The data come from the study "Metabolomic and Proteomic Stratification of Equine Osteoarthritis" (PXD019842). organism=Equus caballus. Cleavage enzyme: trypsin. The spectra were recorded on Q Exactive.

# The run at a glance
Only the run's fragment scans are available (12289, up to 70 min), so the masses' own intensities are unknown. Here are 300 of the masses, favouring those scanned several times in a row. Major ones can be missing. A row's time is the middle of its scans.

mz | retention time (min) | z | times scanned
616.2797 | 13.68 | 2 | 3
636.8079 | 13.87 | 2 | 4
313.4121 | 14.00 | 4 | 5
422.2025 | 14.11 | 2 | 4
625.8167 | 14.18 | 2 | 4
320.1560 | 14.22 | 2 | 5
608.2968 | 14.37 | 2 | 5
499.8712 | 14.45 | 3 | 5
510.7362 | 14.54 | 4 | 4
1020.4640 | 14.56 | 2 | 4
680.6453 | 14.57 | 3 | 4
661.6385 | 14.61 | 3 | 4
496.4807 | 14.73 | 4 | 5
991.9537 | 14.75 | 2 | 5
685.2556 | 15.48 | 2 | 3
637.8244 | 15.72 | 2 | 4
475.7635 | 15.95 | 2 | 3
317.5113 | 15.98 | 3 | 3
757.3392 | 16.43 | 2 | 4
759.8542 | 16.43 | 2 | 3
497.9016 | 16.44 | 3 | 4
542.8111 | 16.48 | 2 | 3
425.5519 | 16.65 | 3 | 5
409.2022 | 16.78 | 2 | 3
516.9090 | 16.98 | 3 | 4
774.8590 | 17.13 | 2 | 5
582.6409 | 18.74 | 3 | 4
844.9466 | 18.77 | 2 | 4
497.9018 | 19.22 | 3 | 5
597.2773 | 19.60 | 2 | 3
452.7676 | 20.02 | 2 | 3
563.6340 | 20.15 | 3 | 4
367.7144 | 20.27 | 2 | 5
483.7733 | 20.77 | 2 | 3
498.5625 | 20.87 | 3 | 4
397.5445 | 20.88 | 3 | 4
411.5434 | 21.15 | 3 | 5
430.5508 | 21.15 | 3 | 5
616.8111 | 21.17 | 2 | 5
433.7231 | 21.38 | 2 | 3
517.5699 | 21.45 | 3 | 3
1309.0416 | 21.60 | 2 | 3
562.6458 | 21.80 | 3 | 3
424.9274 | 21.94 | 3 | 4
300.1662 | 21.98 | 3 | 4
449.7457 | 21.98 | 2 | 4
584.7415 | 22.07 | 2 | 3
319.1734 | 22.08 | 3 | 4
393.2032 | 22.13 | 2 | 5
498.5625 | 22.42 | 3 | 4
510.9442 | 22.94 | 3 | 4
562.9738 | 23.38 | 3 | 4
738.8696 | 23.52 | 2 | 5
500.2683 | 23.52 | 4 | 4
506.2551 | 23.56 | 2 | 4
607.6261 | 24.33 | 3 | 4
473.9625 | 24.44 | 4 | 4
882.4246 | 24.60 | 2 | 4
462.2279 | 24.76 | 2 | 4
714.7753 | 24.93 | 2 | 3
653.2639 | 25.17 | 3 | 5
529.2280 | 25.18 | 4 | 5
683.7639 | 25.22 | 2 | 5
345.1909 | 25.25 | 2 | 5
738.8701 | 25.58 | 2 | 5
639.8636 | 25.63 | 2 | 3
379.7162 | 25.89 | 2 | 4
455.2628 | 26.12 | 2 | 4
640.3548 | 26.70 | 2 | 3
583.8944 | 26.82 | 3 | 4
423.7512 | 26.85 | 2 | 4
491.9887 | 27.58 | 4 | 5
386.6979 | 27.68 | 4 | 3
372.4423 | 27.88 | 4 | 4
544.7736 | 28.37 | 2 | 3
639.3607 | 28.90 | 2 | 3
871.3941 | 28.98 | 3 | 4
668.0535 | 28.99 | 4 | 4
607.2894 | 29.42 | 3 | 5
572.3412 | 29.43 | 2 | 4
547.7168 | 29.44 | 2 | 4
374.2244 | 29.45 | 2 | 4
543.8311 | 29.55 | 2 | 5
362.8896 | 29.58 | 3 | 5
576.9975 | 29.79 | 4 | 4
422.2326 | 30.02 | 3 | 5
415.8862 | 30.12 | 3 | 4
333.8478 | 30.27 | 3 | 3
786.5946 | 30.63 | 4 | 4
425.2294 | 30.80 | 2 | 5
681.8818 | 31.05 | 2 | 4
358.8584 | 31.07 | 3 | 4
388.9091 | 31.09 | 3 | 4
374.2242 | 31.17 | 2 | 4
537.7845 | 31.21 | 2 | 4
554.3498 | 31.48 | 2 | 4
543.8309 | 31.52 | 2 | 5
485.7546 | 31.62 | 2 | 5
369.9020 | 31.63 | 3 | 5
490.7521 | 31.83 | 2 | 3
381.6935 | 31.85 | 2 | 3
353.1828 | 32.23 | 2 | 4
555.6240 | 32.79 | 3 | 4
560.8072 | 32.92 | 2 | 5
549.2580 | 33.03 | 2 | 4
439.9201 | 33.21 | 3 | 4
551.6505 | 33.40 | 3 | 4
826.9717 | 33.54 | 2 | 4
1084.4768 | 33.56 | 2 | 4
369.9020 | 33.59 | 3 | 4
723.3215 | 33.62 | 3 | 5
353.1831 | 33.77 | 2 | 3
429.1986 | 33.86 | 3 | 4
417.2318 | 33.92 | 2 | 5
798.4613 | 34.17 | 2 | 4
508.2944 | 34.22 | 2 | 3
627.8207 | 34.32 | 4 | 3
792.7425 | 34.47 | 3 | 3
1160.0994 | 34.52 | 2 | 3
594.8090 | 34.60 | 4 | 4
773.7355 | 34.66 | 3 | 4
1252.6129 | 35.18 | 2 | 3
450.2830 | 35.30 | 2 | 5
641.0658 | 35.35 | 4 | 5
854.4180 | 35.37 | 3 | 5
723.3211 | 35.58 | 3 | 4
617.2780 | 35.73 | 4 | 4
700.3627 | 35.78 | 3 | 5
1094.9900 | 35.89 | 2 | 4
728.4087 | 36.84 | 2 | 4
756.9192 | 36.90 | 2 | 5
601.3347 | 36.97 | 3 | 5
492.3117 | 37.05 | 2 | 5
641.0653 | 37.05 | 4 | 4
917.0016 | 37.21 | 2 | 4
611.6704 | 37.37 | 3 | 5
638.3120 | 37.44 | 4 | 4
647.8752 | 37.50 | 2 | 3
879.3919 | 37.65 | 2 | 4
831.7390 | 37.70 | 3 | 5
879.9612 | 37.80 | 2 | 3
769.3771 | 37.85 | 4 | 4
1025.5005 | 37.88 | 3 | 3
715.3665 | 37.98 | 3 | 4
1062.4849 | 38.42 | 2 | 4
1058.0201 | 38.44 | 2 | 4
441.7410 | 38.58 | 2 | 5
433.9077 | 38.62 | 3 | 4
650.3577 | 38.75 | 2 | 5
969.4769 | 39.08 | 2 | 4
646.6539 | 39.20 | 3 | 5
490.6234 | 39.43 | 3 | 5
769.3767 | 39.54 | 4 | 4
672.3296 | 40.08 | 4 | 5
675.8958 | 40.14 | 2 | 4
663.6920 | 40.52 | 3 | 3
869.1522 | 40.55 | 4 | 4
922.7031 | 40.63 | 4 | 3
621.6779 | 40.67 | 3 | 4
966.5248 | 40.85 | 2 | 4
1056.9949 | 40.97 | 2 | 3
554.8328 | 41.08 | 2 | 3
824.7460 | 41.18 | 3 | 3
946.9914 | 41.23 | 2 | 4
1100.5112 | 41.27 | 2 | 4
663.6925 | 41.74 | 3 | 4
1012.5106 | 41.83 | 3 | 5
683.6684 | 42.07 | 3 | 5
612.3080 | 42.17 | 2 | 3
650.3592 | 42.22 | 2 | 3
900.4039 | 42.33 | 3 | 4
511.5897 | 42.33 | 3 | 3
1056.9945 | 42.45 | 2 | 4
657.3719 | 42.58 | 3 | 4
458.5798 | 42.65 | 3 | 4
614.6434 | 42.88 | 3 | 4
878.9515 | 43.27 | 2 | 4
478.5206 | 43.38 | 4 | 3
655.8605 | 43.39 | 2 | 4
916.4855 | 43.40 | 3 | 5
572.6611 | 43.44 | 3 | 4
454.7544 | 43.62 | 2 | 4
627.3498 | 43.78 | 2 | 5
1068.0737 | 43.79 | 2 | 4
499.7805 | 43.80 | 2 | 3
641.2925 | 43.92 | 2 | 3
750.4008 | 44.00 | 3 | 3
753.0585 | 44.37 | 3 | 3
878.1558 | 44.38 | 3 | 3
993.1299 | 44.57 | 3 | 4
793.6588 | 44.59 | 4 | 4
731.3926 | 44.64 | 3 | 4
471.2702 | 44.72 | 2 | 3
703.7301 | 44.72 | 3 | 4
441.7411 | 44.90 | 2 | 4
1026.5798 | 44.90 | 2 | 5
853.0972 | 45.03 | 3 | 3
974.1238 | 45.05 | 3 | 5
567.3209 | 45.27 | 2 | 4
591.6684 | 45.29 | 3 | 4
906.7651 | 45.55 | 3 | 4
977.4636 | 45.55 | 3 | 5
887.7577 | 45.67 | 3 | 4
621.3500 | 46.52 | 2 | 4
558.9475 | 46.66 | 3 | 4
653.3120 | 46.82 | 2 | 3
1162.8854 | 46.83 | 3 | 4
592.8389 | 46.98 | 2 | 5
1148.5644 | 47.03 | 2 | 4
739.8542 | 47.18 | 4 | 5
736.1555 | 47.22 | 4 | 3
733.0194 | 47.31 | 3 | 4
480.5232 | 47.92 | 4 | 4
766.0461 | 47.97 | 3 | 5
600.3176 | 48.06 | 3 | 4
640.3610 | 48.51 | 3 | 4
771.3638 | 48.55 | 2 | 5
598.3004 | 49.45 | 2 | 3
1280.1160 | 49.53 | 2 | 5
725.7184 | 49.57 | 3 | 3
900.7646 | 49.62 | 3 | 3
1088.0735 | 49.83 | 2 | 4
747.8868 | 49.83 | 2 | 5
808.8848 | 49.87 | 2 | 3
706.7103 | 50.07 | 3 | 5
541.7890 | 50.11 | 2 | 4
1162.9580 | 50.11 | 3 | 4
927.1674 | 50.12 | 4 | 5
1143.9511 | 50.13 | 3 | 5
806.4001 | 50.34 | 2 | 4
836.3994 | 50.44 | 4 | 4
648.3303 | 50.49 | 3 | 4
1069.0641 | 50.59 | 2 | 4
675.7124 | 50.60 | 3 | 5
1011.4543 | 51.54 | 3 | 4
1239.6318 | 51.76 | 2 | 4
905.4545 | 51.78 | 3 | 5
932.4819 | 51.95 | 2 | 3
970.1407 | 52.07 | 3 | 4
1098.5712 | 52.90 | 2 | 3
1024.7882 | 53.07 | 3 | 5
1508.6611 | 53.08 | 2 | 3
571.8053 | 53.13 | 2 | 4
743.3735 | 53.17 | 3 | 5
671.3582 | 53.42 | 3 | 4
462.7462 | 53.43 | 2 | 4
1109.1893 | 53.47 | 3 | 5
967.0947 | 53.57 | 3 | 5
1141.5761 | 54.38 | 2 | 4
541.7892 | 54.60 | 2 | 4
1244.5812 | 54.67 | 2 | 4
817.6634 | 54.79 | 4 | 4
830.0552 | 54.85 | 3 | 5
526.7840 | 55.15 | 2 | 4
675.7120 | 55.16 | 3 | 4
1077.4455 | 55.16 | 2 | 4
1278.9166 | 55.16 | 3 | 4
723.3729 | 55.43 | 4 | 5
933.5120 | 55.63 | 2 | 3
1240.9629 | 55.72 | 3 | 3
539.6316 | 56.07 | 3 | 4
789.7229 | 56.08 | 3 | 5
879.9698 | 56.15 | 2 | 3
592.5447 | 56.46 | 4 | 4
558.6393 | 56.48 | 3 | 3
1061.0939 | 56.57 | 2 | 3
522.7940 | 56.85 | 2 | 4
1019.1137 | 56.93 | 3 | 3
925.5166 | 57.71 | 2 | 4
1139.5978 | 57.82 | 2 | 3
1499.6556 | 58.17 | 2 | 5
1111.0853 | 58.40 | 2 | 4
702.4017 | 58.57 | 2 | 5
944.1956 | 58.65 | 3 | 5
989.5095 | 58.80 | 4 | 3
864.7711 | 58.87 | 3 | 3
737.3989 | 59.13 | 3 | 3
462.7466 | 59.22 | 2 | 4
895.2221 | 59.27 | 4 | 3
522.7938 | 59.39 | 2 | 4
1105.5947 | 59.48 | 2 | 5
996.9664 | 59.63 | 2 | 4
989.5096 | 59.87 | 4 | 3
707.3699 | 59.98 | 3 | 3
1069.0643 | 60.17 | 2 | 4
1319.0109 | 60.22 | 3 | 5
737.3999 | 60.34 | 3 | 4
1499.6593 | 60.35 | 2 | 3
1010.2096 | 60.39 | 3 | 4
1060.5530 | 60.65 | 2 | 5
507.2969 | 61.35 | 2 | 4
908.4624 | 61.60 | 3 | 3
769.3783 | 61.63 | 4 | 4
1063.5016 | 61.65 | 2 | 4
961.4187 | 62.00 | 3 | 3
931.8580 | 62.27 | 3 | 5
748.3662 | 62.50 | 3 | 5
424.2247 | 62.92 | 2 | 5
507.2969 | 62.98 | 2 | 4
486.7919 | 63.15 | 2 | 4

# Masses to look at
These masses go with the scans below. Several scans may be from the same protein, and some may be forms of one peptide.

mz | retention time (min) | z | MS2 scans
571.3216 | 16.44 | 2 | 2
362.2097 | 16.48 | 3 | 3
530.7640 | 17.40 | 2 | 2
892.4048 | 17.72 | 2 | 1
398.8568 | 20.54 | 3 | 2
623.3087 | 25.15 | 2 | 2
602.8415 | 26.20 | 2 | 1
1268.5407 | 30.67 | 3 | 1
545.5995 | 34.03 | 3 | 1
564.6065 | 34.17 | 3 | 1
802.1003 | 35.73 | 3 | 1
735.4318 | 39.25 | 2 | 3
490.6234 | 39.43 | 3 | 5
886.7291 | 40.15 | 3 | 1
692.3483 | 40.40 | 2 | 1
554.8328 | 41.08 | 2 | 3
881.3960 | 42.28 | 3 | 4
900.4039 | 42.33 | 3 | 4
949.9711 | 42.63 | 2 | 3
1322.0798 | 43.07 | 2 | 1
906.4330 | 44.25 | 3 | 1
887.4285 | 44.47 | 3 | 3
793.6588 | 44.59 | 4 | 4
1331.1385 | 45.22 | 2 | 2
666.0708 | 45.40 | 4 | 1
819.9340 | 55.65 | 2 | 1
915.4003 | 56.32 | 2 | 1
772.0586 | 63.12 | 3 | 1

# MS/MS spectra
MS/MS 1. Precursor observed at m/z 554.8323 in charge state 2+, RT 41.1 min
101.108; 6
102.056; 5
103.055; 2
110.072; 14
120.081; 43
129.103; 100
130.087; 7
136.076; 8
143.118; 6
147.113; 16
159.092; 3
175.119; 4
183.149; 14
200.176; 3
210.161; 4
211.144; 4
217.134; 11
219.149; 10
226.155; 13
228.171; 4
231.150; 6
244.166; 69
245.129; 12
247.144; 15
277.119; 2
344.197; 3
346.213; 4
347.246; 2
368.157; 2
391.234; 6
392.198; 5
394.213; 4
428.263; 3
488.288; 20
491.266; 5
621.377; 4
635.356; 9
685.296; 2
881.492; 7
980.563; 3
Suggested sequence: KVFVFPFPK
Confidence: very high
Other possibilities: none found
Matched peaks: 101.108 a1; 120.081 imm(F); 129.103 y1-H2O; 130.087 y1-NH3; 147.113 y1; 200.176 a2; 210.161 b2-H2O; 211.144 b2-NH3; 217.134 int(FP-CO); 219.149 int(VF-CO); 226.155 y2-H2O; 228.171 b2; 244.166 y2; 245.129 int(FP); 247.144 int(VF); 344.197 int(VFP); 346.213 int(VFV); 347.246 a3; 391.234 y3; 392.198 int(FPF); 394.213 int(FVF); 488.288 y4; 491.266 int(FVFP); 621.377 b5; 635.356 y5; 881.492 y7; 980.563 y8

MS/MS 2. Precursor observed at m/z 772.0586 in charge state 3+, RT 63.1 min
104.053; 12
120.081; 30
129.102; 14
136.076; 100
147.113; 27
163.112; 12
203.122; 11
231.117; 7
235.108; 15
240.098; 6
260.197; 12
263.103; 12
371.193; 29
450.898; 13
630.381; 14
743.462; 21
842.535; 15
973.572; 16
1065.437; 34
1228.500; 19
Suggested sequence: KELSDDFDDYIMVIEQIIK
Confidence: high
Other possibilities: none found
Matched peaks: 104.053 imm(M); 120.081 imm(F); 129.102 y1-H2O; 136.076 imm(Y); 147.113 y1; 203.122 int(MV-CO); 231.117 int(MV); 235.108 int(DF-CO); 260.197 y2; 263.103 int(DF); 371.193 int(IEQ); 630.381 y5; 743.462 y6; 842.535 y7; 973.572 y8; 1065.437 b9; 1228.500 b10

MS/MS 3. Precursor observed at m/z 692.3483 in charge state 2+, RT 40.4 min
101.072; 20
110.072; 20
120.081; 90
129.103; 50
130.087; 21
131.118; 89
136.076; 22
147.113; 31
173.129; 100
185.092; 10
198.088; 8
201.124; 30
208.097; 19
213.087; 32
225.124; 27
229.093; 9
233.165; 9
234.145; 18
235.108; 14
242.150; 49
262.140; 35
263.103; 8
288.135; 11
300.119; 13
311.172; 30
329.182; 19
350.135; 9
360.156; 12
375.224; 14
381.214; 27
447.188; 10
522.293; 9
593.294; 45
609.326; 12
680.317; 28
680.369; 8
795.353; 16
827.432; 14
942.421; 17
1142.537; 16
Suggested sequence: LQSLFDSPDFSK
Confidence: high
Other possibilities: none found
Matched peaks: 101.072 imm(Q); 120.081 imm(F); 129.103 y1-H2O; 130.087 y1-NH3; 147.113 y1; 173.129 int(SL-CO); 185.092 int(SP); 201.124 int(SL); 213.087 int(PD); 225.124 b2-NH3; 234.145 y2; 235.108 int(FS); 242.150 b2; 263.103 int(FD); 300.119 int(DSP); 311.172 b3-H2O; 329.182 b3; 350.135 int(FDS); 360.156 int(PDF); 381.214 y3; 447.188 int(FDSP); 593.294 y5; 795.353 y7; 942.421 y8; 1142.537 y10

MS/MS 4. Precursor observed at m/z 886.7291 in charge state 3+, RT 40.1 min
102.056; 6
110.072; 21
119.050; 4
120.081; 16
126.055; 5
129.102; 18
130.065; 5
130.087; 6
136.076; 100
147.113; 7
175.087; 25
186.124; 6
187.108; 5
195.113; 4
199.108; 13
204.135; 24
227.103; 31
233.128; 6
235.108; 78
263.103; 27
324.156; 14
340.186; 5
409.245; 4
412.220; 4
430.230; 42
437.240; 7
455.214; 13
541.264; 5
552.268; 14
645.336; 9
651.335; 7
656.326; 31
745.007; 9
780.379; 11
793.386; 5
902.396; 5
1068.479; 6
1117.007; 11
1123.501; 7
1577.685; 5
Suggested sequence: DFYPPEIDVEW[+15.9949]QSNEHPEPEGK
Confidence: very low
Other possibilities: DFYPP[+15.9949]EIDVEWQSNEHPEPEGK [very low]
The site of the modification is ambiguous.
Matched peaks (top candidate): 102.056 imm(E); 110.072 imm(H); 120.081 imm(F); 129.102 y1-H2O; 130.087 y1-NH3; 136.076 imm(Y); 147.113 y1; 186.124 y2-H2O; 187.108 y2-NH3; 195.113 int(PP); 199.108 int(PE-CO); 204.135 y2; 227.103 int(PE); 235.108 a2; 263.103 b2; 324.156 int(PPE); 340.186 int(PEI); 412.220 y4-H2O; 430.230 y4; 437.240 int(PPEI); 455.214 int(PEID); 541.264 y5-H2O; 552.268 int(PPEID); 651.335 int(PPEIDV); 656.326 y6; 745.007 y19(3+); 793.386 y7; 1068.479 y18(2+); 1117.007 y19(2+); 1123.501 y10

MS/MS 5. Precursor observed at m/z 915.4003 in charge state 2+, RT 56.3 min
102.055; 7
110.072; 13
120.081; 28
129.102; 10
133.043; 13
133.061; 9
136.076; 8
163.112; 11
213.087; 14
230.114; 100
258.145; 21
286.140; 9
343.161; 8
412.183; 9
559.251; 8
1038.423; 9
Suggested sequence: [+57.0215]-DLGSFSENMVVFGC[+57.0215]PN
Confidence: very low
Other possibilities: none found
Matched peaks: 102.055 imm(E); 120.081 imm(F); 133.043 imm(C(cam)); 133.061 y1; 213.087 y2-NH3; 230.114 y2; 258.145 a2; 286.140 b2; 343.161 b3; 412.183 b4-H2O; 559.251 b5-H2O; 1038.423 b9

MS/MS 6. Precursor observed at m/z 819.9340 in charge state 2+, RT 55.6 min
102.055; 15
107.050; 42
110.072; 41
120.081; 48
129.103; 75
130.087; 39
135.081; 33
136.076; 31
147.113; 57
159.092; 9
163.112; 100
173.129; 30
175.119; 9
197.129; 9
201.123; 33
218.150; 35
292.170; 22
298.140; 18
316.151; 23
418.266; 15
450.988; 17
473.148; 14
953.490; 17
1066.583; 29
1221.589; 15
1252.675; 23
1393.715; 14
Suggested sequence: LSDASVLEAALESLAK + a sodium ion in place of a proton (+21.982 Da) (site open)
Confidence: high
Other possibilities: none found
Matched peaks: 102.055 imm(E); 129.103 y1-H2O; 130.087 y1-NH3; 147.113 y1; 173.129 a2; 201.123 b2; 218.150 y2; 298.140 b3-H2O; 316.151 b3; 418.266 y4; 953.490 y9; 1066.583 y10; 1221.589 b12; 1252.675 y12

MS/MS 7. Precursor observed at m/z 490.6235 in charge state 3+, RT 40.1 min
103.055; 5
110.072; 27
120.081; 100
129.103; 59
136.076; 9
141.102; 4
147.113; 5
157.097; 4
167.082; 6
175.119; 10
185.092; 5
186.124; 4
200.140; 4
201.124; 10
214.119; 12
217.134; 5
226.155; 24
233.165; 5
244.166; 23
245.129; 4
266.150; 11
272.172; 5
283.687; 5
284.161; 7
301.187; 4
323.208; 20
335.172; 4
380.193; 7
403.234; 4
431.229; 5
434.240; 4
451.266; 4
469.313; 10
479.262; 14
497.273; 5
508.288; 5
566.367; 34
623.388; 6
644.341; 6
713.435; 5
Suggested sequence: GVGPSVFIFPPKPK
Confidence: very high
Other possibilities: none found
Matched peaks: 120.081 imm(F); 129.103 a2; 147.113 y1; 157.097 b2; 167.082 int(PS-H2O); 185.092 int(PS); 186.124 a3; 214.119 b3; 217.134 int(FP-CO); 226.155 y2-H2O; 244.166 y2; 245.129 int(FP); 266.150 int(PSV-H2O); 283.687 y5(2+); 284.161 int(PSV); 323.208 int(PPK); 380.193 b5-H2O; 431.229 int(PSVF); 469.313 y4; 479.262 b6-H2O; 497.273 b6; 566.367 y5; 644.341 b7; 713.435 y6

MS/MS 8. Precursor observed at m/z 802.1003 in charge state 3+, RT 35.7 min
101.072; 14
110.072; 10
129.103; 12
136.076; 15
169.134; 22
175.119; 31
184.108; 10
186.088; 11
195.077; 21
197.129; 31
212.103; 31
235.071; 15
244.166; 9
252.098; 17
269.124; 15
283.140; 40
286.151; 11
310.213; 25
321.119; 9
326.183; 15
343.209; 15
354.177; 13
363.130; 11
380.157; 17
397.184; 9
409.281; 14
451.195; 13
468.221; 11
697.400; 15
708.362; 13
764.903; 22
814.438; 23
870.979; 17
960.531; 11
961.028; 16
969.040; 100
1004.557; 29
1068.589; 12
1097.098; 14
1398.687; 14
Suggested sequence: NPGQAPVLVIYGNNNRPSGIPAR
Confidence: very high
Other possibilities: none found
Matched peaks: 101.072 imm(Q); 136.076 imm(Y); 169.134 int(PV-CO); 175.119 y1; 184.108 a2; 186.088 int(GQ); 195.077 b2-NH3; 197.129 int(PV); 212.103 b2; 252.098 b3-NH3; 269.124 b3; 283.140 int(PGQ); 310.213 int(PVL); 326.183 y3-NH3; 343.209 y3; 354.177 int(PGQA); 380.157 b4-NH3; 397.184 b4; 409.281 int(PVLV); 451.195 b5-NH3; 468.221 b5; 697.400 y7; 708.362 y13(2+); 764.903 y14(2+); 814.438 y15(2+); 870.979 y16(2+); 960.531 y18-NH3(2+); 961.028 y18-NH3(2+)+i; 969.040 y18(2+); 1004.557 y19(2+); 1068.589 y20(2+); 1097.098 y21(2+); 1398.687 y13-NH3

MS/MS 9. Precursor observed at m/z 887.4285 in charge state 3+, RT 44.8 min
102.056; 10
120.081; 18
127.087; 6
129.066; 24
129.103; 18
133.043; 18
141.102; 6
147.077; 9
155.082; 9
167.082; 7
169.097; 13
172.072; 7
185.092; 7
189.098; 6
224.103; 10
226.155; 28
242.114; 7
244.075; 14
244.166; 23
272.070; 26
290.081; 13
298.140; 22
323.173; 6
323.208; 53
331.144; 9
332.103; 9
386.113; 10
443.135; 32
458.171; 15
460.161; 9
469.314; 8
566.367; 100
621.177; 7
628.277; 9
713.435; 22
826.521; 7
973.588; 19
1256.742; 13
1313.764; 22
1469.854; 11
Against scan 7, the neutral mass is about 1190.41 Da heavier. The peaks in common include scan 7's y2, y4, y5 and y6.
Suggested sequence: EC[+57.0215]NGC[+57.0215]PAEC[+57.0215]LGVGPSVFIFPPKPK
Confidence: high
Other possibilities: none found
Matched peaks: 102.056 a1; 120.081 imm(F); 127.087 int(GP-CO); 129.103 y1-H2O; 133.043 imm(C(cam)); 141.102 int(PA-CO); 155.082 int(GP); 167.082 int(PS-H2O); 169.097 int(PA); 172.072 int(NG); 185.092 int(PS); 224.103 int(GPS-H2O); 226.155 y2-H2O; 242.114 int(GPS); 244.166 y2; 272.070 b2-H2O; 290.081 b2; 298.140 int(PAE); 323.208 int(PPK); 331.144 int(C[+57.0215]LG); 332.103 int(C[+57.0215]NG); 386.113 b3-H2O; 443.135 b4-H2O; 458.171 int(C[+57.0215]PAE); 469.314 y4; 566.367 y5; 621.177 b5; 628.277 int(PAEC[+57.0215]LG); 713.435 y6; 826.521 y7; 973.588 y8; 1256.742 y11; 1313.764 y12; 1469.854 y14

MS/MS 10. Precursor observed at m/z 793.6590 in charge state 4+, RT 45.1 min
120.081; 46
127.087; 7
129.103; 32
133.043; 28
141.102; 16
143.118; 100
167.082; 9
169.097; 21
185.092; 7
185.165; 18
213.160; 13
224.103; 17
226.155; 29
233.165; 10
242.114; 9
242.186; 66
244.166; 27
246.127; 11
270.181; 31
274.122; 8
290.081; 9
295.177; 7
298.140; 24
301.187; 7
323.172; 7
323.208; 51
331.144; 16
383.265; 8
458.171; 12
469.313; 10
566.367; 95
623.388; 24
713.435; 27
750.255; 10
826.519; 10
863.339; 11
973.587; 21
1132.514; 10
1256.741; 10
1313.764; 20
Suggested sequence: IVIK[+58.0055]EC[+57.0215]NGC[+57.0215]PAEC[+57.0215]LGVGPSVFIFPPKPK
Confidence: very low
Other possibilities: none found
Matched peaks: 120.081 imm(F); 129.103 y1-H2O; 133.043 imm(C(cam)); 185.165 a2; 213.160 b2; 224.103 int(GPS-H2O); 226.155 y2-H2O; 242.114 int(GPS); 244.166 y2; 270.181 int(LGV); 298.140 int(PAE); 323.208 int(PPK); 331.144 int(C[+57.0215]LG); 458.171 int(C[+57.0215]PAE); 469.313 y4; 566.367 y5; 713.435 y6; 826.519 y7; 973.587 y8; 1132.514 b9; 1256.741 y11; 1313.764 y12

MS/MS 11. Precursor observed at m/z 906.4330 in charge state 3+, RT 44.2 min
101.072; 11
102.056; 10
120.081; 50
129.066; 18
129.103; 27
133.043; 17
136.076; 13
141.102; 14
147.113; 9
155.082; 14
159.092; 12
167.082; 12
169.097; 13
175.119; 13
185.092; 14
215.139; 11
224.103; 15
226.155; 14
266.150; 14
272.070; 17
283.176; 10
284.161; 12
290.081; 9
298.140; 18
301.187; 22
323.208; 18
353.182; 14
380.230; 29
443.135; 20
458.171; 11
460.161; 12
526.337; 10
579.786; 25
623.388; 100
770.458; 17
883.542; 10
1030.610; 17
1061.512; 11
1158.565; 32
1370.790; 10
Suggested sequence: not identified

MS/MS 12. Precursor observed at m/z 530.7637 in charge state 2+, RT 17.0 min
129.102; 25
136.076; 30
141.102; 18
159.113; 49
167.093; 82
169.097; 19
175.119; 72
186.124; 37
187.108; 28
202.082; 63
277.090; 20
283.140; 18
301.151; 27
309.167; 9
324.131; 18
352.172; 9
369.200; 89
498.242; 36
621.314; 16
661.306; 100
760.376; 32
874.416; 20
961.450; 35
Suggested sequence: VSNVYEH[+57.0215]R
Confidence: moderate
Other possibilities: none found
Matched peaks: 136.076 imm(Y); 159.113 a2; 169.097 b2-H2O; 175.119 y1; 187.108 b2; 202.082 int(SN); 283.140 b3-H2O; 301.151 b3; 324.131 int(EH[+57.0215]); 352.172 y2-NH3; 369.200 y2; 498.242 y3; 661.306 y4; 760.376 y5; 874.416 y6; 961.450 y7

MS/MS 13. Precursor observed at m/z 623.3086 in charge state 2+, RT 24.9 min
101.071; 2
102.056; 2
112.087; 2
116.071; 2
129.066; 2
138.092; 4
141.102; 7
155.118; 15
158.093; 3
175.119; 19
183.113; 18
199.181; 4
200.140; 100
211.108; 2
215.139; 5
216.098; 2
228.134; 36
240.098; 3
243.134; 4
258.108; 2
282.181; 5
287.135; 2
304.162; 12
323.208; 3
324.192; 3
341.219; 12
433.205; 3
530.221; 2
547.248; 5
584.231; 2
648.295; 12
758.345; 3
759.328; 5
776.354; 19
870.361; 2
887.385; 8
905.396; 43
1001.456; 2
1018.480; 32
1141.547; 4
Suggested sequence: NLIEQTNEER
Confidence: very high
Other possibilities: none found
Matched peaks: 101.071 imm(Q); 102.056 imm(E); 112.087 imm(R-NH3); 158.093 y1-NH3; 175.119 y1; 200.140 a2; 211.108 b2-NH3; 215.139 int(IE-CO); 216.098 int(TN); 228.134 b2; 240.098 int(EQ-H2O); 243.134 int(IE); 258.108 int(EQ); 287.135 y2-NH3; 304.162 y2; 323.208 b3-H2O; 324.192 b3-NH3; 341.219 b3; 433.205 y3; 530.221 y4-NH3; 547.248 y4; 648.295 y5; 758.345 y6-H2O; 759.328 y6-NH3; 776.354 y6; 887.385 y7-H2O; 905.396 y7; 1001.456 y8-NH3; 1018.480 y8

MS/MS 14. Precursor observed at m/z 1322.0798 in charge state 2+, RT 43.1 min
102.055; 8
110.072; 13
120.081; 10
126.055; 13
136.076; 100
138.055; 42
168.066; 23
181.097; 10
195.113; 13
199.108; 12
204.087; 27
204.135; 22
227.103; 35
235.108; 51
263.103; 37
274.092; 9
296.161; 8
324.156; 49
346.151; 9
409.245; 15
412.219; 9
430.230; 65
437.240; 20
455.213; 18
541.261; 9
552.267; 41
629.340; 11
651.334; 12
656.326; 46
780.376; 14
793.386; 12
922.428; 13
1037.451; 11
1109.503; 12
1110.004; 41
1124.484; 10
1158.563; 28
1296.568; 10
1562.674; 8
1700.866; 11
Suggested sequence: DFYPPEIDVEWQSN[+0.9840]EHPEPEGK
Confidence: high
Other possibilities: none found
Matched peaks: 102.055 imm(E); 110.072 imm(H); 120.081 imm(F); 136.076 imm(Y); 195.113 int(PP); 199.108 int(PE-CO); 204.135 y2; 227.103 int(PE); 235.108 a2; 263.103 b2; 324.156 int(PPE); 412.219 y4-H2O; 430.230 y4; 437.240 int(PPEI); 455.213 int(PEID); 541.261 y5-H2O; 552.267 int(PPEID); 651.334 int(PPEIDV); 656.326 y6; 793.386 y7; 922.428 y8; 1037.451 y9; 1109.503 y19(2+); 1124.484 y10

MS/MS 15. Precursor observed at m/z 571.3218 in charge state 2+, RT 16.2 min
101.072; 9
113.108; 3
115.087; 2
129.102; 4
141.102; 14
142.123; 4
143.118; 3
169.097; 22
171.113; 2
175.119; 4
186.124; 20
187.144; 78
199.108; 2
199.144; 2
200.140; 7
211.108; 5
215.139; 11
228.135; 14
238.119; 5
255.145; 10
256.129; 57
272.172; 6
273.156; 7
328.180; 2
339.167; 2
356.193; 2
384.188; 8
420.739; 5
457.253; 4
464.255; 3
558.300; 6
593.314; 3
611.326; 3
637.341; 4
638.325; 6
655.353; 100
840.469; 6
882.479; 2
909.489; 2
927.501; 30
Suggested sequence: TISK[+57.0215]PTGQPR
Confidence: high
Other possibilities: none found
Matched peaks: 101.072 imm(Q); 171.113 int(PT-CO); 175.119 y1; 187.144 a2; 199.108 int(PT); 215.139 b2; 238.119 int(PTG-H2O); 255.145 y2-NH3; 256.129 int(PTG); 272.172 y2; 273.156 int(SK[+57.0215]); 328.180 y6(2+); 384.188 int(PTGQ); 420.739 y7(2+); 457.253 y4; 464.255 y8(2+); 558.300 y5; 637.341 y6-H2O; 638.325 y6-NH3; 655.353 y6; 840.469 y7; 909.489 y8-H2O; 927.501 y8

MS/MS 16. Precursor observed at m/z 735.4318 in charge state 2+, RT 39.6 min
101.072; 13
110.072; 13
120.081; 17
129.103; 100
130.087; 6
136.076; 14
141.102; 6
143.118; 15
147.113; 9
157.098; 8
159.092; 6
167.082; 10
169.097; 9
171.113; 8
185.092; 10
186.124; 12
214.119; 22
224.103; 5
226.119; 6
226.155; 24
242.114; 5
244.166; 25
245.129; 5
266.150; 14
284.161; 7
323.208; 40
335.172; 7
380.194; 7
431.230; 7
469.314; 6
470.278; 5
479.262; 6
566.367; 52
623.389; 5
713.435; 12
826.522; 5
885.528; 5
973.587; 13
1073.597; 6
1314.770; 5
Same neutral mass as scan 7, in a different charge state. Shared peaks include scan 7's b2, b3, y1, y2, y4, y5 and y6.
Suggested sequence: GVGPSVFIFPPKPK
Confidence: very high
Other possibilities: none found
Matched peaks: 120.081 imm(F); 129.103 a2; 130.087 y1-NH3; 147.113 y1; 157.098 b2; 167.082 int(PS-H2O); 185.092 int(PS); 186.124 a3; 214.119 b3; 224.103 int(GPS-H2O); 226.155 y2-H2O; 242.114 int(GPS); 244.166 y2; 245.129 int(FP); 266.150 int(PSV-H2O); 284.161 int(PSV); 323.208 int(PPK); 380.194 b5-H2O; 431.230 int(PSVF); 469.314 y4; 470.278 int(FPPK); 479.262 b6-H2O; 566.367 y5; 713.435 y6; 826.522 y7; 973.587 y8

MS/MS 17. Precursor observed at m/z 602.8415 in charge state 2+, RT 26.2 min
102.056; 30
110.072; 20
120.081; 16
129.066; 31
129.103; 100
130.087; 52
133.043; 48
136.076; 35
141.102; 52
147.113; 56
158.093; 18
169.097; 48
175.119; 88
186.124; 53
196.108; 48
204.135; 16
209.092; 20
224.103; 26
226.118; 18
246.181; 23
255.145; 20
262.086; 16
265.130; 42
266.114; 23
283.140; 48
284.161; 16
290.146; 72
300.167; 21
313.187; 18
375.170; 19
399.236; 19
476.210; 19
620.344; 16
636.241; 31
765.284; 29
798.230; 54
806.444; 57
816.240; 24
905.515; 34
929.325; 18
Suggested sequence: [+57.0215]-NKVSVTC[+57.0215]LVK
Confidence: low
Other possibilities: NK[+57.0215]VSVTC[+57.0215]LVK [very low]
The site of the modification is ambiguous.
Matched peaks (top candidate): 129.103 y1-H2O; 130.087 y1-NH3; 133.043 imm(C(cam)); 147.113 y1; 246.181 y2; 283.140 b2-NH3; 300.167 b2; 375.170 int(TC[+57.0215]L); 399.236 b3; 620.344 y5; 806.444 y7; 905.515 y8

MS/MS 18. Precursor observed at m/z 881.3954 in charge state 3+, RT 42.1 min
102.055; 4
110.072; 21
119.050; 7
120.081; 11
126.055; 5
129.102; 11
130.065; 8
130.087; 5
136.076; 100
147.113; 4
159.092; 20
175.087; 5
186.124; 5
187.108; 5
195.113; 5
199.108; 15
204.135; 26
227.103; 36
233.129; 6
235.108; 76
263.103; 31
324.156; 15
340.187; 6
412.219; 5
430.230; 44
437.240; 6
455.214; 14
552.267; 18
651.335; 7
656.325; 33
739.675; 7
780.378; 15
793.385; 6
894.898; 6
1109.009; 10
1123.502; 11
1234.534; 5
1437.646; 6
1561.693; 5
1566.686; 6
Compared with scan 14, this peptide measures about 0.98 Da lighter. The peaks in common include scan 14's b2, y2, y4, y6 and y7. Shifted by that mass, divided by the ion's charge: that scan's y10 to 1123.502, y19(2+) to 1109.009.
Suggested sequence: DFYPPEIDVEWQSNEHPEPEGK
Confidence: high
Other possibilities: none found
Matched peaks: 102.055 imm(E); 110.072 imm(H); 120.081 imm(F); 129.102 y1-H2O; 130.087 y1-NH3; 136.076 imm(Y); 147.113 y1; 159.092 imm(W); 186.124 y2-H2O; 187.108 y2-NH3; 195.113 int(PP); 199.108 int(PE-CO); 204.135 y2; 227.103 int(PE); 235.108 a2; 263.103 b2; 324.156 int(PPE); 340.187 int(PEI); 412.219 y4-H2O; 430.230 y4; 437.240 int(PPEI); 455.214 int(PEID); 552.267 int(PPEID); 651.335 int(PPEIDV); 656.325 y6; 739.675 y19(3+); 793.385 y7; 1109.009 y19(2+); 1123.502 y10; 1234.534 y11-NH3; 1437.646 y12; 1566.686 y13

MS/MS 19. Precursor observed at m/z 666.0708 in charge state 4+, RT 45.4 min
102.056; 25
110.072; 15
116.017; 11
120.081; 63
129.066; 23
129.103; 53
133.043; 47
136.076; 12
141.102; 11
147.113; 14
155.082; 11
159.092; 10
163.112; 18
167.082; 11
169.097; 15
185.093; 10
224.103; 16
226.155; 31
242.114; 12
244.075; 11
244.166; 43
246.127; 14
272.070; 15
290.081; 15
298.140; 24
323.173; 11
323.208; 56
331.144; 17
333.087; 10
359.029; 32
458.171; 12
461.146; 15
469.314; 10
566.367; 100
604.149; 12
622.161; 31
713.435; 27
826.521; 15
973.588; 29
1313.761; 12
Against scan 9, the neutral mass is about 0.99 Da heavier. Shared peaks include scan 9's b2, y2, y4, y5, y6, y7, y8 and y12. Moved by the same mass: that scan's b5 to 622.161.
Suggested sequence: EC[+57.0215]N[+0.9840]GC[+57.0215]PAEC[+57.0215]LGVGPSVFIFPPKPK
Confidence: high
Other possibilities: none found
Matched peaks: 102.056 a1; 120.081 imm(F); 129.103 y1-H2O; 133.043 imm(C(cam)); 141.102 int(PA-CO); 147.113 y1; 155.082 int(GP); 167.082 int(PS-H2O); 169.097 int(PA); 185.093 int(PS); 224.103 int(GPS-H2O); 226.155 y2-H2O; 242.114 int(GPS); 244.166 y2; 272.070 b2-H2O; 290.081 b2; 298.140 int(PAE); 323.208 int(PPK); 331.144 int(C[+57.0215]LG); 333.087 int(C[+57.0215]N[+0.9840]G); 458.171 int(C[+57.0215]PAE); 469.314 y4; 566.367 y5; 604.149 b5-H2O; 622.161 b5; 713.435 y6; 826.521 y7; 973.588 y8; 1313.761 y12

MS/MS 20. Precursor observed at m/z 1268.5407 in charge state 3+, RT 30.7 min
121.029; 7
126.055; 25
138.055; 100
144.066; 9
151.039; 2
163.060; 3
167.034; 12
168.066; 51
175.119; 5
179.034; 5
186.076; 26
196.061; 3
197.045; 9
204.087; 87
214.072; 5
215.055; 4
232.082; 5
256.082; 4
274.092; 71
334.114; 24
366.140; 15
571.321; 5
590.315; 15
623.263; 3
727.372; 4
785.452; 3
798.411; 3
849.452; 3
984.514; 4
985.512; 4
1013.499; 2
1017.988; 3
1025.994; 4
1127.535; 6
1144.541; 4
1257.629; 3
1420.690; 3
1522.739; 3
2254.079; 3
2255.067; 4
Suggested sequence: SSLNQTYIC[+57.0215]SVAHPASSTK with an N-glycan of about 1753 Da, composition not settled
Confidence: high
Other possibilities: none found
Matched peaks: 138.055 HexNAc fragment; 144.066 HexNAc fragment; 168.066 HexNAc-2H2O; 186.076 HexNAc-H2O; 204.087 HexNAc; 366.140 HexHexNAc; 590.315 y6; 727.372 y7; 798.411 y8; 984.514 y10; 985.512 y10+i; 1025.994 Y0(2+); 1144.541 y11; 1257.629 y12; 1420.690 y13; 2254.079 Y1; 2255.067 Y1+i

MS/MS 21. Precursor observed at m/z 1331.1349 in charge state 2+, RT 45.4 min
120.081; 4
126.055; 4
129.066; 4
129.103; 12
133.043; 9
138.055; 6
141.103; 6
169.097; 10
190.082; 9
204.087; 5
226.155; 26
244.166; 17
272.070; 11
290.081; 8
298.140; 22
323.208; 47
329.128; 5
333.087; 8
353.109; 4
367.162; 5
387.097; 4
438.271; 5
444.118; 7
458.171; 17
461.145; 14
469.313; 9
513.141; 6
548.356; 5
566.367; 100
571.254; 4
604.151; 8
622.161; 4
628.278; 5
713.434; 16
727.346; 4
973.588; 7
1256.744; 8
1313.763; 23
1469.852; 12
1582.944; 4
The same neutral mass as scan 19, in a different charge state and at about the same time. Shared peaks include that scan's b2, b5, y2, y4, y5, y6, y8 and y12.
Suggested sequence: EC[+57.0215]N[+0.9840]GC[+57.0215]PAEC[+57.0215]LGVGPSVFIFPPKPK
Confidence: high
Other possibilities: none found
Matched peaks: 120.081 imm(F); 129.103 y1-H2O; 133.043 imm(C(cam)); 141.103 int(PA-CO); 169.097 int(PA); 226.155 y2-H2O; 244.166 y2; 272.070 b2-H2O; 290.081 b2; 298.140 int(PAE); 323.208 int(PPK); 329.128 int(C[+57.0215]PA); 333.087 int(C[+57.0215]N[+0.9840]G); 387.097 b3-H2O; 444.118 b4-H2O; 458.171 int(C[+57.0215]PAE); 469.313 y4; 566.367 y5; 571.254 int(PAEC[+57.0215]L); 604.151 b5-H2O; 622.161 b5; 628.278 int(PAEC[+57.0215]LG); 713.434 y6; 973.588 y8; 1256.744 y11; 1313.763 y12; 1469.852 y14; 1582.944 y15

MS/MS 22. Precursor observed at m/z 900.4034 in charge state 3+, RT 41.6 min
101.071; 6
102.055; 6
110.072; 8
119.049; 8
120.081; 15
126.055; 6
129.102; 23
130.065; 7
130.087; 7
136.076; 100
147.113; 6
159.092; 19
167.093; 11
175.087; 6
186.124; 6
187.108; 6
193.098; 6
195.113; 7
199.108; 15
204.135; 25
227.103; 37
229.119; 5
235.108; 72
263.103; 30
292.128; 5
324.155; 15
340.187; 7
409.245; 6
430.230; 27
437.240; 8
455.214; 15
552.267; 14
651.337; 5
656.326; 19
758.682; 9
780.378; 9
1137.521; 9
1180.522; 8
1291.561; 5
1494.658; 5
Suggested sequence: DFYPPEIDVEWQSNEH[+57.0215]PEPEGK
Confidence: very low
Other possibilities: DFYPPEIDVEWQSNE[+57.0215]HPEPEGK [very low]
The site of the modification is ambiguous.
Matched peaks (top candidate): 101.071 imm(Q); 102.055 imm(E); 110.072 imm(H); 120.081 imm(F); 129.102 y1-H2O; 130.087 y1-NH3; 136.076 imm(Y); 147.113 y1; 159.092 imm(W); 167.093 y3(2+); 186.124 y2-H2O; 187.108 y2-NH3; 195.113 int(PP); 199.108 int(PE-CO); 204.135 y2; 227.103 int(PE); 229.119 int(ID); 235.108 a2; 263.103 b2; 324.155 int(PPE); 340.187 int(PEI); 430.230 y4; 437.240 int(PPEI); 455.214 int(PEID); 552.267 int(PPEID); 651.337 int(PPEIDV); 656.326 y6; 758.682 y19(3+); 1137.521 y19(2+); 1180.522 y10; 1291.561 y11-NH3; 1494.658 y12

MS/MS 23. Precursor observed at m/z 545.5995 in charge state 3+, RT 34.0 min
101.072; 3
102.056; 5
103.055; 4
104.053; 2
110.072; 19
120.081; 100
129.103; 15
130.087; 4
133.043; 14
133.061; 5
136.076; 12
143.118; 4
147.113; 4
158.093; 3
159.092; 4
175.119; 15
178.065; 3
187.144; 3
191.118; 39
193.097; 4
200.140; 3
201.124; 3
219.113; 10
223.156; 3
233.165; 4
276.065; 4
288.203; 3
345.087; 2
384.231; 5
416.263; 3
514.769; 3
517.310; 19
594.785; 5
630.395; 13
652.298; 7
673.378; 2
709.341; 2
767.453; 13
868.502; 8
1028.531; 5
Suggested sequence: AFLDC[+57.0215]C[+57.0215]THITQLR
Confidence: very high
Other possibilities: none found
Matched peaks: 101.072 imm(Q); 110.072 imm(H); 120.081 imm(F); 133.043 imm(C(cam)); 158.093 y1-NH3; 175.119 y1; 191.118 a2; 219.113 b2; 276.065 int(DC[+57.0215]); 288.203 y2; 384.231 y6(2+); 416.263 y3; 514.769 y8(2+); 517.310 y4; 594.785 y9(2+); 630.395 y5; 652.298 y10(2+); 767.453 y6; 868.502 y7; 1028.531 y8

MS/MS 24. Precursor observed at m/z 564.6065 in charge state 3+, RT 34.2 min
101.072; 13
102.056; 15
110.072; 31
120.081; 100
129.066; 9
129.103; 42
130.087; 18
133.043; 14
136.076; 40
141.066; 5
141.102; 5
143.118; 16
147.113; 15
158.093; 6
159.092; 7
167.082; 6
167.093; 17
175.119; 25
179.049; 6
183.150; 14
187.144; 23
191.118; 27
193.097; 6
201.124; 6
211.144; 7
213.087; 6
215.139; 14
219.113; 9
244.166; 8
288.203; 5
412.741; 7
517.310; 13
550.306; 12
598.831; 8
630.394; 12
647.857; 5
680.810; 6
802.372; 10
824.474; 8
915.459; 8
Relative to scan 23, the neutral mass is about 57.02 Da heavier. Recurring here: scan 23's b2, y1, y2, y4 and y5. Shifted by that mass, divided by the ion's charge: scan 23's y6 to 824.474, y6(2+) to 412.741, y10(2+) to 680.810.
Suggested sequence: AFLDC[+57.0215]C[+57.0215]TH[+57.0215]ITQLR
Confidence: high
Other possibilities: none found
Matched peaks: 101.072 imm(Q); 110.072 imm(H); 120.081 imm(F); 133.043 imm(C(cam)); 158.093 y1-NH3; 175.119 y1; 187.144 int(IT-CO); 191.118 a2; 215.139 int(IT); 219.113 b2; 288.203 y2; 412.741 y6(2+); 517.310 y4; 630.394 y5; 680.810 y10(2+); 802.372 y12-NH3(2+); 824.474 y6

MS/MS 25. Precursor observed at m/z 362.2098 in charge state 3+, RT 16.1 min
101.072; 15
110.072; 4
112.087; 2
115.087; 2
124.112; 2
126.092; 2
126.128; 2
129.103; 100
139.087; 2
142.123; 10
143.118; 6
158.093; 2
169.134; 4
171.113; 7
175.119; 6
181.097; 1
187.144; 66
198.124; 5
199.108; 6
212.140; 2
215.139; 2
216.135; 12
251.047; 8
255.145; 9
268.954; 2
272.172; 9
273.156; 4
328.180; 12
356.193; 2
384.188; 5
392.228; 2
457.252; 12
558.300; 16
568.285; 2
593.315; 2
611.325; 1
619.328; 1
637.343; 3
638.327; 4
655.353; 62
Against scan 15, this peptide measures about 57.02 Da lighter. The peaks in common include that scan's b2, y1, y2, y4, y5, y6 and y6(2+). Shifted by that mass, divided by the ion's charge: scan 15's y7(2+) to 392.228.
Suggested sequence: TISKPTGQPR
Confidence: very high
Other possibilities: none found
Matched peaks: 101.072 imm(Q); 112.087 imm(R-NH3); 158.093 y1-NH3; 171.113 int(PT-CO); 175.119 y1; 181.097 int(PT-H2O); 187.144 a2; 198.124 int(SK-H2O); 199.108 int(PT); 215.139 b2; 216.135 int(SK); 255.145 y2-NH3; 272.172 y2; 328.180 y6(2+); 384.188 int(PTGQ); 392.228 y7(2+); 457.252 y4; 558.300 y5; 637.343 y6-H2O; 638.327 y6-NH3; 655.353 y6

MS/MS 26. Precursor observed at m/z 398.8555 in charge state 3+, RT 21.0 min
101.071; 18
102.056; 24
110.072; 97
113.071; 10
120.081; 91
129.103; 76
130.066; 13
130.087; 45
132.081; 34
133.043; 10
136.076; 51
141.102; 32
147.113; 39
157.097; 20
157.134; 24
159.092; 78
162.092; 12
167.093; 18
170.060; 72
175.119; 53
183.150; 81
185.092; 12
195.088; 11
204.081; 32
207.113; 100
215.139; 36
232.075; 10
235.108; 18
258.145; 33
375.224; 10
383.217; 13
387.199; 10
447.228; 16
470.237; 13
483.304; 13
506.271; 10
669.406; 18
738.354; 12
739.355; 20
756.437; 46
Suggested sequence: no reliable match

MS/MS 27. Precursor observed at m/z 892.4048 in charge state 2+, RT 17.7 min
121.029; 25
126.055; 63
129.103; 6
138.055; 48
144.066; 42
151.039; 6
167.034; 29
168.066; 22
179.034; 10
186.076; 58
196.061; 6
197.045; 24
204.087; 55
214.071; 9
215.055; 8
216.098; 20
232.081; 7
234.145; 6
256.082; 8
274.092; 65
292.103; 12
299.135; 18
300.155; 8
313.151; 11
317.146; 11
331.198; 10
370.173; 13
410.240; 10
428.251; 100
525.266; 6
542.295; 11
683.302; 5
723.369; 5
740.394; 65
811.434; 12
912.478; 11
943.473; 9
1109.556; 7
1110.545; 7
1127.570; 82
Suggested sequence: TNTAPTNPPSK, carrying O-linked sugar of composition HexNAc1Hex1NeuAc1 (+656.228 Da) at an undetermined site
Confidence: high
Other possibilities: none found
Matched peaks: 129.103 y1-H2O; 138.055 HexNAc fragment; 144.066 HexNAc fragment; 168.066 HexNAc-2H2O; 186.076 HexNAc-H2O; 204.087 HexNAc; 216.098 b2; 234.145 y2; 274.092 NeuAc-H2O; 292.103 NeuAc; 299.135 b3-H2O; 313.151 int(PTN); 317.146 b3; 331.198 y3; 370.173 b4-H2O; 410.240 y4-H2O; 428.251 y4; 525.266 y5-NH3; 542.295 y5; 683.302 b7-NH3; 723.369 y7-NH3; 740.394 y7; 811.434 y8; 912.478 y9; 1127.570 Y0

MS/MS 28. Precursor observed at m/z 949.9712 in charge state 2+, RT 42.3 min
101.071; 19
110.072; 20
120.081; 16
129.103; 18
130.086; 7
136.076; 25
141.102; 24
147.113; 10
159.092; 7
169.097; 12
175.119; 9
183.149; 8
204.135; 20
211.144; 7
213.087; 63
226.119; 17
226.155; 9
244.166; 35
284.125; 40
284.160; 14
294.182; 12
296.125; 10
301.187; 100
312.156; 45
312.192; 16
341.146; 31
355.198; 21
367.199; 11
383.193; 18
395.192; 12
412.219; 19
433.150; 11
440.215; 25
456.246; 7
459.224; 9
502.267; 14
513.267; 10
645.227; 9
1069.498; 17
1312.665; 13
Suggested sequence: [+57.0215]-APDVFPLTIC[+57.0215]GNTPDPK
Confidence: very low
Other possibilities: none found
Matched peaks: 101.071 a1; 120.081 imm(F); 129.103 y1-H2O; 130.086 y1-NH3; 147.113 y1; 226.119 b2; 226.155 y2-H2O; 244.166 y2; 294.182 int(PLT-H2O); 312.156 int(PDV); 312.192 int(PLT); 341.146 b3; 412.219 a4; 433.150 int(C[+57.0215]GNT); 440.215 b4; 456.246 y4; 459.224 int(PDVF); 1312.665 y12

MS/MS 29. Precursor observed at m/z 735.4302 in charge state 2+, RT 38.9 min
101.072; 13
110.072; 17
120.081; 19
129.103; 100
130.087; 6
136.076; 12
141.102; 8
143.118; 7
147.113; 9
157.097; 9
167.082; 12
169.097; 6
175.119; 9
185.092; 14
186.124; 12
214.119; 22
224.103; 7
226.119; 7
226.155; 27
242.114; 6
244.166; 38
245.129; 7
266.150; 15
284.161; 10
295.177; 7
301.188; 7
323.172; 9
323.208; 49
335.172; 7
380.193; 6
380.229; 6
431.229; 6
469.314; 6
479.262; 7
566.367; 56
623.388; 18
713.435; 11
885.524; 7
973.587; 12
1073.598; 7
Same neutral mass as scan 7, in a different charge state. Shared peaks include scan 7's b2, b3, y1, y2, y4, y5 and y6.
Suggested sequence: GVGPSVFIFPPKPK
Confidence: very high
Other possibilities: none found
Matched peaks: 120.081 imm(F); 129.103 a2; 130.087 y1-NH3; 147.113 y1; 157.097 b2; 167.082 int(PS-H2O); 185.092 int(PS); 186.124 a3; 214.119 b3; 224.103 int(GPS-H2O); 226.155 y2-H2O; 242.114 int(GPS); 244.166 y2; 245.129 int(FP); 266.150 int(PSV-H2O); 284.161 int(PSV); 323.208 int(PPK); 380.193 b5-H2O; 431.229 int(PSVF); 469.314 y4; 479.262 b6-H2O; 566.367 y5; 713.435 y6; 973.587 y8

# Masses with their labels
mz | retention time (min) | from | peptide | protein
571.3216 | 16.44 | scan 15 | TISK[+57.0215]PTGQPR | IGHM
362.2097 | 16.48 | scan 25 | TISKPTGQPR | IGHM
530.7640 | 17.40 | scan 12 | VSNVYEH[+57.0215]R (uncertain) | FETUB, if the peptide is right
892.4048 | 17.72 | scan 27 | TNTAPTNPPSK, carrying O-linked sugar of composition HexNAc1Hex1NeuAc1 (+656.228 Da) at an undetermined site | FETUB
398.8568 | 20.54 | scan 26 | unassigned | -
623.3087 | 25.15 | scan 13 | NLIEQTNEER | CLU
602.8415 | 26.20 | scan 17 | [+57.0215]-NKVSVTC[+57.0215]LVK (uncertain) | IGHM, if the peptide is right
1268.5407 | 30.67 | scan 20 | SSLNQTYIC[+57.0215]SVAHPASSTK, glycosylated (about 1753 Da of glycan, composition uncertain) | IGHM
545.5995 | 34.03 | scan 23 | AFLDC[+57.0215]C[+57.0215]THITQLR | Complement C3 (A0A9L0RG95)
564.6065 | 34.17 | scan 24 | AFLDC[+57.0215]C[+57.0215]TH[+57.0215]ITQLR | Complement C3 (A0A9L0RG95)
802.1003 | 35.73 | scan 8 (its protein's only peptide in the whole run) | NPGQAPVLVIYGNNNRPSGIPAR | Ig-like domain-containing protein (A0A5F5PVZ6) (rests on one peptide)
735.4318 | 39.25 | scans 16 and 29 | GVGPSVFIFPPKPK | IGHM
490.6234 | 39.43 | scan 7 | GVGPSVFIFPPKPK | IGHM
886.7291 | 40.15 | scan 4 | DFYPPEIDVEW[+15.9949]QSNEHPEPEGK (only a guess) | IGHM, if the peptide is right
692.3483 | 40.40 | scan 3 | LQSLFDSPDFSK | SERPINF1
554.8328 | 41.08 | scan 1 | KVFVFPFPK | FETUB
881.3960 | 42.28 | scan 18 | DFYPPEIDVEWQSNEHPEPEGK | IGHM
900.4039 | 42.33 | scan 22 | DFYPPEIDVEWQSNEH[+57.0215]PEPEGK (only a guess) | IGHM, if the peptide is right
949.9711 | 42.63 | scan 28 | [+57.0215]-APDVFPLTIC[+57.0215]GNTPDPK (only a guess) | IGHM, if the peptide is right
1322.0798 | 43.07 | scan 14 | DFYPPEIDVEWQSN[+0.9840]EHPEPEGK | IGHM
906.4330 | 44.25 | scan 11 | unassigned | -
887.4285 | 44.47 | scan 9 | EC[+57.0215]NGC[+57.0215]PAEC[+57.0215]LGVGPSVFIFPPKPK | IGHM
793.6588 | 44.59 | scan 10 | IVIK[+58.0055]EC[+57.0215]NGC[+57.0215]PAEC[+57.0215]LGVGPSVFIFPPKPK (only a guess) | IGHM, if the peptide is right
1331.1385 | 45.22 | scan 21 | EC[+57.0215]N[+0.9840]GC[+57.0215]PAEC[+57.0215]LGVGPSVFIFPPKPK | IGHM
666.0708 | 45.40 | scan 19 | EC[+57.0215]N[+0.9840]GC[+57.0215]PAEC[+57.0215]LGVGPSVFIFPPKPK | IGHM
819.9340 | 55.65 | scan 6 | LSDASVLEAALESLAK with a sodium ion in place of a proton (+21.982 Da) (unlocalised) | FETUB
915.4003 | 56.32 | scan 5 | [+57.0215]-DLGSFSENMVVFGC[+57.0215]PN (only a guess) | Complement C3 (A0A9L0RG95), if the peptide is right
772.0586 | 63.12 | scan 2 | KELSDDFDDYIMVIEQIIK | Complement C3 (A0A9L0RG95)

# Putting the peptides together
- Scans 1, 6 and 27: 3 peptides of Fetuin B (FETUB, F6RRV1). These scans cover residues 164-179, 273-283 and 341-349 of its 371 residues. Scan 12 may belong here too.
- Scans 2, 23 and 24: 2 peptides of Complement C3 (C3, A0A9L0RG95). These scans cover residues 796-808 and 1625-1643 of its 1736 residues. Scan 5 may belong here too.
- Scans 7, 9, 15, 16, 19, 21, 25 and 29: 3 peptides of Immunoglobulin heavy constant mu (IGHM, A0A5F5PLA4). These scans cover residues 232-255 and 342-351 of its 525 residues. Scans 10 and 17 may belong here too.
- Scans 14, 18 and 20: 2 peptides of Immunoglobulin heavy constant mu (IGHM, H9GZQ9). These scans cover residues 203-221 and 378-399 of its 525 residues. Scans 4, 22 and 28 may belong here too.